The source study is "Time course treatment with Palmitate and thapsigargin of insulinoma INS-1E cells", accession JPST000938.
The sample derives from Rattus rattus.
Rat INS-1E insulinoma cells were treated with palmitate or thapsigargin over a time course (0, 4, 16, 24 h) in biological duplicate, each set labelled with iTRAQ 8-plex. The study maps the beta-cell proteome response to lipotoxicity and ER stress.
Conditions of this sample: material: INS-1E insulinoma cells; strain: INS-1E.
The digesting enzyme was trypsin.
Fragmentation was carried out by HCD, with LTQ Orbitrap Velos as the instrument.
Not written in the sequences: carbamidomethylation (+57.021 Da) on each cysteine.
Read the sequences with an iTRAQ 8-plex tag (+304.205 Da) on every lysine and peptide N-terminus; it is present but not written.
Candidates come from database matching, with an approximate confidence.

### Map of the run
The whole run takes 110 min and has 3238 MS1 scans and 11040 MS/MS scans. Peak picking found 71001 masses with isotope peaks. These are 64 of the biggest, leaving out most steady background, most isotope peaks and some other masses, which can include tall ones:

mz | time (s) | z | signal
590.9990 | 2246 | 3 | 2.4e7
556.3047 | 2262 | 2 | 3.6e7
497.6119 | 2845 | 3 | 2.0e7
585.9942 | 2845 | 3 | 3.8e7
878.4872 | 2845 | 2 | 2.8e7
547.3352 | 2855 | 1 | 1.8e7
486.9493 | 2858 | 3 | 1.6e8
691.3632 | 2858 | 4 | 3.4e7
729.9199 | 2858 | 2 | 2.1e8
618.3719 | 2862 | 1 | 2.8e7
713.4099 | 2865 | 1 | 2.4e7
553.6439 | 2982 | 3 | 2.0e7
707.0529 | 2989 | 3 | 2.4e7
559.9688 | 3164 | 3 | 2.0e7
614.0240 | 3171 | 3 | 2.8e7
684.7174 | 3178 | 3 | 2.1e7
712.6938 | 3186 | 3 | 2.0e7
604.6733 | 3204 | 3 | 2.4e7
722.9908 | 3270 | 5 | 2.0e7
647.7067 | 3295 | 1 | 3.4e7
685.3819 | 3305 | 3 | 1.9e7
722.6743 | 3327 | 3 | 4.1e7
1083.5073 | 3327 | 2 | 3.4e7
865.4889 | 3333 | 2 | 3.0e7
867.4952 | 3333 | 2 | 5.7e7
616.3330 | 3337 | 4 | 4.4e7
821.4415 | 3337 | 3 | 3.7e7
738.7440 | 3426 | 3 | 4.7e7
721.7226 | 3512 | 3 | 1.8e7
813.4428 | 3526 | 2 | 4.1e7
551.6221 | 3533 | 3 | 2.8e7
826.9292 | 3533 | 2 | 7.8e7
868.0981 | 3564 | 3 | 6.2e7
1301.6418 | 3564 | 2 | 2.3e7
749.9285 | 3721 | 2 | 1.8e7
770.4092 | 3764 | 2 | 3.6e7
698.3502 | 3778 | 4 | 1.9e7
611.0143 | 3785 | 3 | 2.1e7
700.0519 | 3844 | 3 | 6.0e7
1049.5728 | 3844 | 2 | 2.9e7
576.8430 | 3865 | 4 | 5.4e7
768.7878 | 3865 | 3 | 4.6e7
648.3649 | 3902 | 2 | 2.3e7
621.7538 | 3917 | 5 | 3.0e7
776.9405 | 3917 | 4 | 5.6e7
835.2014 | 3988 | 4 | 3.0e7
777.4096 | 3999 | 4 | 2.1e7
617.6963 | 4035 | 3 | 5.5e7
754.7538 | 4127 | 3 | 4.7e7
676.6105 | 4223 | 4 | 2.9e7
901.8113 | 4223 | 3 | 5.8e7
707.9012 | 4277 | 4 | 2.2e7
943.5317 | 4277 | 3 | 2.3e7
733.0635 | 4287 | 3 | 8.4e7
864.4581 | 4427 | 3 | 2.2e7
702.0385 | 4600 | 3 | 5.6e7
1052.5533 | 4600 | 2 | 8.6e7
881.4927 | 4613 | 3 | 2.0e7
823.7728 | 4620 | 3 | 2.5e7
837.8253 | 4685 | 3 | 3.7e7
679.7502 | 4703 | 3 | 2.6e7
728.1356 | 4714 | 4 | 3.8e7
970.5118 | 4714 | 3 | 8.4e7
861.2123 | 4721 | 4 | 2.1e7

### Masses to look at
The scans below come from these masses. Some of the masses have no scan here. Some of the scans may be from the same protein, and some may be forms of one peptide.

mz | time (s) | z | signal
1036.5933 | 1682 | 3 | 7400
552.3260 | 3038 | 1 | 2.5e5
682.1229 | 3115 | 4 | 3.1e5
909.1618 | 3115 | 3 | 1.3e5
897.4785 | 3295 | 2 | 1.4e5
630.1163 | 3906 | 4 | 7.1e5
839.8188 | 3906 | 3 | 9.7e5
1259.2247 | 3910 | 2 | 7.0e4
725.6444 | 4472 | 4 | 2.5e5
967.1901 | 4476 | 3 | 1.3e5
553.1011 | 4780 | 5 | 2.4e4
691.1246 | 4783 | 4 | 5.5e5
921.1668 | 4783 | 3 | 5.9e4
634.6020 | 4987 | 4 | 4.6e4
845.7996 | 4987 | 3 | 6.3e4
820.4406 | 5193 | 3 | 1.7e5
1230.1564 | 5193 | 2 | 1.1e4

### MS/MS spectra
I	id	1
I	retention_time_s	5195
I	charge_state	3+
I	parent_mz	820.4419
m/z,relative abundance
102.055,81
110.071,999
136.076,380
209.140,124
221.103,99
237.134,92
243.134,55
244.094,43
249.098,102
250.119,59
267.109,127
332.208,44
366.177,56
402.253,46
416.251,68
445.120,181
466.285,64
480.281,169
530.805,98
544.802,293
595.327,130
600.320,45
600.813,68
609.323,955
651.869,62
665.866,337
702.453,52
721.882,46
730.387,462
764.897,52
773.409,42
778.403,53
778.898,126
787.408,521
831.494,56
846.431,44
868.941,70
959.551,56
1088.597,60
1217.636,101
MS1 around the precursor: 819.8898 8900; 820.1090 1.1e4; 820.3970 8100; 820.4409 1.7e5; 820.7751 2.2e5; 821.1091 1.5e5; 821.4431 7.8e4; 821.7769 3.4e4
Peak identities: 102.055: E immonium, 110.071: H immonium, 136.076: Y immonium, 209.140: int. HV-CO, 237.134: int. HV, 243.134: int. EL, 244.094: int. EN, 249.098: int. EH-H2O, 267.109: int. EH, 366.177: int. EHV, 416.251: b4^2+, 480.281: b5^2+, 544.802: b6^2+, 600.320: b7-H2O^2+, 600.813: b7-NH3^2+, 609.323: b7^2+, 665.866: b8^2+, 702.453: b3, 730.387: b9^2+, 778.403: b10-H2O^2+, 778.898: b10-NH3^2+, 787.408: b10^2+, 831.494: b4, 868.941: b11^2+, 959.551: b5, 1088.597: b6, 1217.636: b7
Best match: RLQEQEELENYIEHVLL
Probability correct: 99%
Other contenders: none

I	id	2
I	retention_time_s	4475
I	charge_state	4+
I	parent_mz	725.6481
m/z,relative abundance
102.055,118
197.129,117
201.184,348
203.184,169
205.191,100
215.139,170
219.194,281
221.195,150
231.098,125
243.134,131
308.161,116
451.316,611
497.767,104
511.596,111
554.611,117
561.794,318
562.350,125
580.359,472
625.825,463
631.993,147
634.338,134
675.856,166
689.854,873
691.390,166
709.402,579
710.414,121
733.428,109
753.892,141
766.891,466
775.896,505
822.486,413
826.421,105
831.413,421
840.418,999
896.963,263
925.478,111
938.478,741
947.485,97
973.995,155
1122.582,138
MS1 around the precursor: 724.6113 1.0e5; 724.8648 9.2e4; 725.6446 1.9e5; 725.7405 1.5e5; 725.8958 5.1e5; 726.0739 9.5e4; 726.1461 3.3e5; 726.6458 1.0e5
Peak identities: 102.055: E immonium, 197.129: int. LT-H2O, 215.139: int. LT, 231.098: int. TE, 243.134: int. EL, 451.316: y1, 497.767: b5^2+, 561.794: b6^2+, 562.350: y2-H2O, 580.359: y2, 625.825: b7^2+, 689.854: b8^2+, 691.390: y3-H2O, 709.402: y3, 710.414: y3 isotope, 766.891: b10-H2O^2+, 775.896: b10^2+, 822.486: y4, 831.413: b11-H2O^2+, 840.418: b11^2+, 896.963: b12^2+, 938.478: b13-H2O^2+, 947.485: b13^2+, 973.995: b14-H2O^2+, 1122.582: b6
Best match: QREEFQQQATELTAIIEEK
Probability correct: 99%
Other contenders: none

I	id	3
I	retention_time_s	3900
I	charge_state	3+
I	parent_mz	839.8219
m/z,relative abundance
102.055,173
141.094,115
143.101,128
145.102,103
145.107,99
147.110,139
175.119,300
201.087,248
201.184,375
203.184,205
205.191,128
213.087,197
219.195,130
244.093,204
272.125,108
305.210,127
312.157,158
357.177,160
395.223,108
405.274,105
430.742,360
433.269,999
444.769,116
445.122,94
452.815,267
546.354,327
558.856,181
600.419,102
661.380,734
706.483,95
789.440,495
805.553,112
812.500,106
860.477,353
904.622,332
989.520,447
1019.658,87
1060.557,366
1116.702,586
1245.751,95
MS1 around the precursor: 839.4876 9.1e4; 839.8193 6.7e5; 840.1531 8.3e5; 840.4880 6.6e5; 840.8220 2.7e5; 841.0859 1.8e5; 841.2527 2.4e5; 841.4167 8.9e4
Peak identities: 102.055: E immonium, 175.119: y1, 201.087: int. AE, 213.087: int. PD, 244.093: int. DQ, 272.125: int. AEA, 305.210: tag ion, 312.157: int. PDV, 357.177: int. LDQ, 405.274: a1, 433.269: b1, 452.815: y5^2+, 546.354: b2, 558.856: y7^2+, 661.380: b3, 706.483: y3, 789.440: b4, 805.553: y4, 860.477: b5, 904.622: y5, 989.520: b6, 1019.658: y6, 1060.557: b7, 1116.702: y7, 1245.751: y8
Best match: QLDQAEAVLEPDVVVKR
Probability correct: 99%
Other contenders: none

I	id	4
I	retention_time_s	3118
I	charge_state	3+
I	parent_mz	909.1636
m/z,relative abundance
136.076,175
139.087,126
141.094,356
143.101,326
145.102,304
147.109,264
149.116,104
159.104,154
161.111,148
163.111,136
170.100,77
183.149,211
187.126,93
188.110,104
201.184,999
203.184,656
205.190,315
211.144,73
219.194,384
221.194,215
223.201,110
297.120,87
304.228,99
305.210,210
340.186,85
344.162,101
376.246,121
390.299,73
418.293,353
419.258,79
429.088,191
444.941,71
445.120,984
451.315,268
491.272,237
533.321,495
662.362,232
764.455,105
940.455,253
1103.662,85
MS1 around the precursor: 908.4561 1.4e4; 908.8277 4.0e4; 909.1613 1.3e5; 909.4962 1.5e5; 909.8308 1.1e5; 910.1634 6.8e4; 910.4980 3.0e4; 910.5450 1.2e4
Peak identities: 136.076: Y immonium, 305.210: tag ion, 340.186: int. PIE, 390.299: a1, 418.293: b1, 451.315: y1, 533.321: b2, 662.362: b3, 764.455: y4, 940.455: b5
Best match: IDEYDYSKPIEGQQK
Probability correct: 99%
Other contenders: none

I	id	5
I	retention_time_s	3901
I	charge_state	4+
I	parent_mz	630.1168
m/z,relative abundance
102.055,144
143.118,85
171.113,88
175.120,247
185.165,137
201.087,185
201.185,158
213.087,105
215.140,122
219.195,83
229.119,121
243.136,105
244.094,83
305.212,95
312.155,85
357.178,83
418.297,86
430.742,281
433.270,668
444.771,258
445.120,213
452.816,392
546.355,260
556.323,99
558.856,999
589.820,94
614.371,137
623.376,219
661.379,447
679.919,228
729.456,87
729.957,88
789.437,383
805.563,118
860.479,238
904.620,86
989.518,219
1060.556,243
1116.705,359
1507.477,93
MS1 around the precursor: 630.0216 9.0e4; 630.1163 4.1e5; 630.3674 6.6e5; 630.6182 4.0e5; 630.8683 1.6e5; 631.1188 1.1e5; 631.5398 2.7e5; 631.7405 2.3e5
The same neutral mass as scan 3, at another charge and at about the same time. Recurring here: scan 3's b6, b7, y1, y4, y5, y5^2+, y7 and y7^2+.
Peak identities: 102.055: E immonium, 143.118: int. AV-CO, 171.113: int. AV, 175.120: y1, 201.087: int. AE, 213.087: int. PD, 215.140: int. LE-CO, 229.119: int. LD, 243.136: int. LE, 244.094: int. DQ, 305.212: tag ion, 312.155: int. PDV, 357.178: int. LDQ, 433.270: b1, 452.816: y5^2+, 546.355: b2, 558.856: y7^2+, 614.371: y8-H2O^2+, 623.376: y8^2+, 661.379: b3, 679.919: y9^2+, 729.456: y10^2+, 729.957: y10^2+ isotope, 789.437: b4, 805.563: y4, 860.479: b5, 904.620: y5, 989.518: b6, 1060.556: b7, 1116.705: y7
Best match: QLDQAEAVLEPDVVVKR
Probability correct: 99%
Other contenders: none

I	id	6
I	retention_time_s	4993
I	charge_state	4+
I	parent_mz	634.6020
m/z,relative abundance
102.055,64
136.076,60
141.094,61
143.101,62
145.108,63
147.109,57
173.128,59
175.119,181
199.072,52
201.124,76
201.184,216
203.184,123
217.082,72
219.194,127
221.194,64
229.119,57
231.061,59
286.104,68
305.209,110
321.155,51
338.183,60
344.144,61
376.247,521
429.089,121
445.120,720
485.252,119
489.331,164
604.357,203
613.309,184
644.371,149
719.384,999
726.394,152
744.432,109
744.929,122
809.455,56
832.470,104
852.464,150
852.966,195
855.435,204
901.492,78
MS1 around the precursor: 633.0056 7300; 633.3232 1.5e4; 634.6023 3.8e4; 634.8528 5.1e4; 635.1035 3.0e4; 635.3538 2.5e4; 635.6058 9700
Peak identities: 102.055: E immonium, 136.076: Y immonium, 173.128: int. IS-CO, 175.119: y1, 199.072: int. SE-H2O, 201.124: int. IS, 217.082: int. SE, 229.119: int. LD, 231.061: int. DD, 305.209: tag ion, 321.155: y2-NH3, 338.183: y2, 344.144: int. LDD, 376.247: b1, 485.252: y3, 489.331: b2, 604.357: b3, 613.309: y4, 644.371: y7^2+, 719.384: b4, 726.394: y5, 744.432: y9^2+, 744.929: y9^2+ isotope, 832.470: b5, 852.464: y11^2+, 852.966: y11^2+ isotope, 855.435: y6, 901.492: b6-H2O
Best match: ALDDISESIKELQFYR
Probability correct: 99%
Other contenders: none

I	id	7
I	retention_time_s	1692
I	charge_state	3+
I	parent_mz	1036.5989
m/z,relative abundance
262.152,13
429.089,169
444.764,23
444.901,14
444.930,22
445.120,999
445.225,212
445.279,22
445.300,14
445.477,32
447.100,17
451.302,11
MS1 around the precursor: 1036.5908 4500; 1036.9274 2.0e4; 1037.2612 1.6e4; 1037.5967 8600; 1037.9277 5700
Peak identities: no assignments
Best match: not identified

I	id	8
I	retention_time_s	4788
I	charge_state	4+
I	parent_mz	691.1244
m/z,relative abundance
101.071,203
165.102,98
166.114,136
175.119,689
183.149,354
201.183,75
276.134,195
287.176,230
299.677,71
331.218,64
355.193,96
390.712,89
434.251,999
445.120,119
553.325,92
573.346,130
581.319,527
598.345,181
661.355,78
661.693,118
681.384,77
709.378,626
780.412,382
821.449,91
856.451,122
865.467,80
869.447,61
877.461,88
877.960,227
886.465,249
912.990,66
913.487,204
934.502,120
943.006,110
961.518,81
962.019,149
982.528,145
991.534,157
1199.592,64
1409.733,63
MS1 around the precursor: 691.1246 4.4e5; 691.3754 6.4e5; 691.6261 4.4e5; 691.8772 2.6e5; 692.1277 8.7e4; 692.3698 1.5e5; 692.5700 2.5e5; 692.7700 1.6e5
Peak identities: 101.071: Q immonium, 166.114: y2^2+, 175.119: y1, 276.134: int. FQ, 287.176: y4^2+, 331.218: y2, 355.193: int. PIGS, 434.251: b1, 553.325: a2, 573.346: y4, 581.319: b2, 661.355: y17^3+, 661.693: y17^3+ isotope, 681.384: a3, 709.378: b3, 780.412: b4, 877.461: b5, 877.960: y15-NH3^2+, 886.465: y15^2+, 934.502: y16-NH3^2+, 943.006: y16^2+, 982.528: y17-H2O^2+, 991.534: y17^2+
Best match: EFQAPIGSEEGLRLLEDLERR
Probability correct: 90%
Other contenders: none

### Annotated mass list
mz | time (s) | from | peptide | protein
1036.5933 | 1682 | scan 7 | unknown | -
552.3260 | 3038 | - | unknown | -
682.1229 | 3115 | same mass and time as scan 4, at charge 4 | IDEYDYSKPIEGQQK | Sdha
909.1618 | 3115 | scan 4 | IDEYDYSKPIEGQQK | Sdha
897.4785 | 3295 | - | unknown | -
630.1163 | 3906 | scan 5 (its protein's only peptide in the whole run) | QLDQAEAVLEPDVVVKR | Ratsg2 (rests on one peptide)
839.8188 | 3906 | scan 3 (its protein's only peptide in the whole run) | QLDQAEAVLEPDVVVKR | Ratsg2 (rests on one peptide)
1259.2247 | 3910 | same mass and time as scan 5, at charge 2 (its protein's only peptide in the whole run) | QLDQAEAVLEPDVVVKR | Ratsg2 (rests on one peptide)
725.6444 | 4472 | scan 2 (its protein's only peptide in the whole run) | QREEFQQQATELTAIIEEK | Golga1 (rests on one peptide)
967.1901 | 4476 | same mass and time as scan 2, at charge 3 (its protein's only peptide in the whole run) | QREEFQQQATELTAIIEEK | Golga1 (rests on one peptide)
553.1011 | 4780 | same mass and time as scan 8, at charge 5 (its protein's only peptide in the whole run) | EFQAPIGSEEGLRLLEDLERR | Exd2 (rests on one peptide)
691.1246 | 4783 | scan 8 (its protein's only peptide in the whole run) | EFQAPIGSEEGLRLLEDLERR | Exd2 (rests on one peptide)
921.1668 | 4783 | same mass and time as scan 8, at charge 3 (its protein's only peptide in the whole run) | EFQAPIGSEEGLRLLEDLERR | Exd2 (rests on one peptide)
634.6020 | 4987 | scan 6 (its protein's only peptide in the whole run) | ALDDISESIKELQFYR | Rexo2 (rests on one peptide)
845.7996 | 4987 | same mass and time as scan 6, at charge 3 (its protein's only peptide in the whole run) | ALDDISESIKELQFYR | Rexo2 (rests on one peptide)
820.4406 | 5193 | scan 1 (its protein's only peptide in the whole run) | RLQEQEELENYIEHVLL | Vgf (rests on one peptide)
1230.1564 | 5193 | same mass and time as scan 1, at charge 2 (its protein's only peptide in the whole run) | RLQEQEELENYIEHVLL | Vgf (rests on one peptide)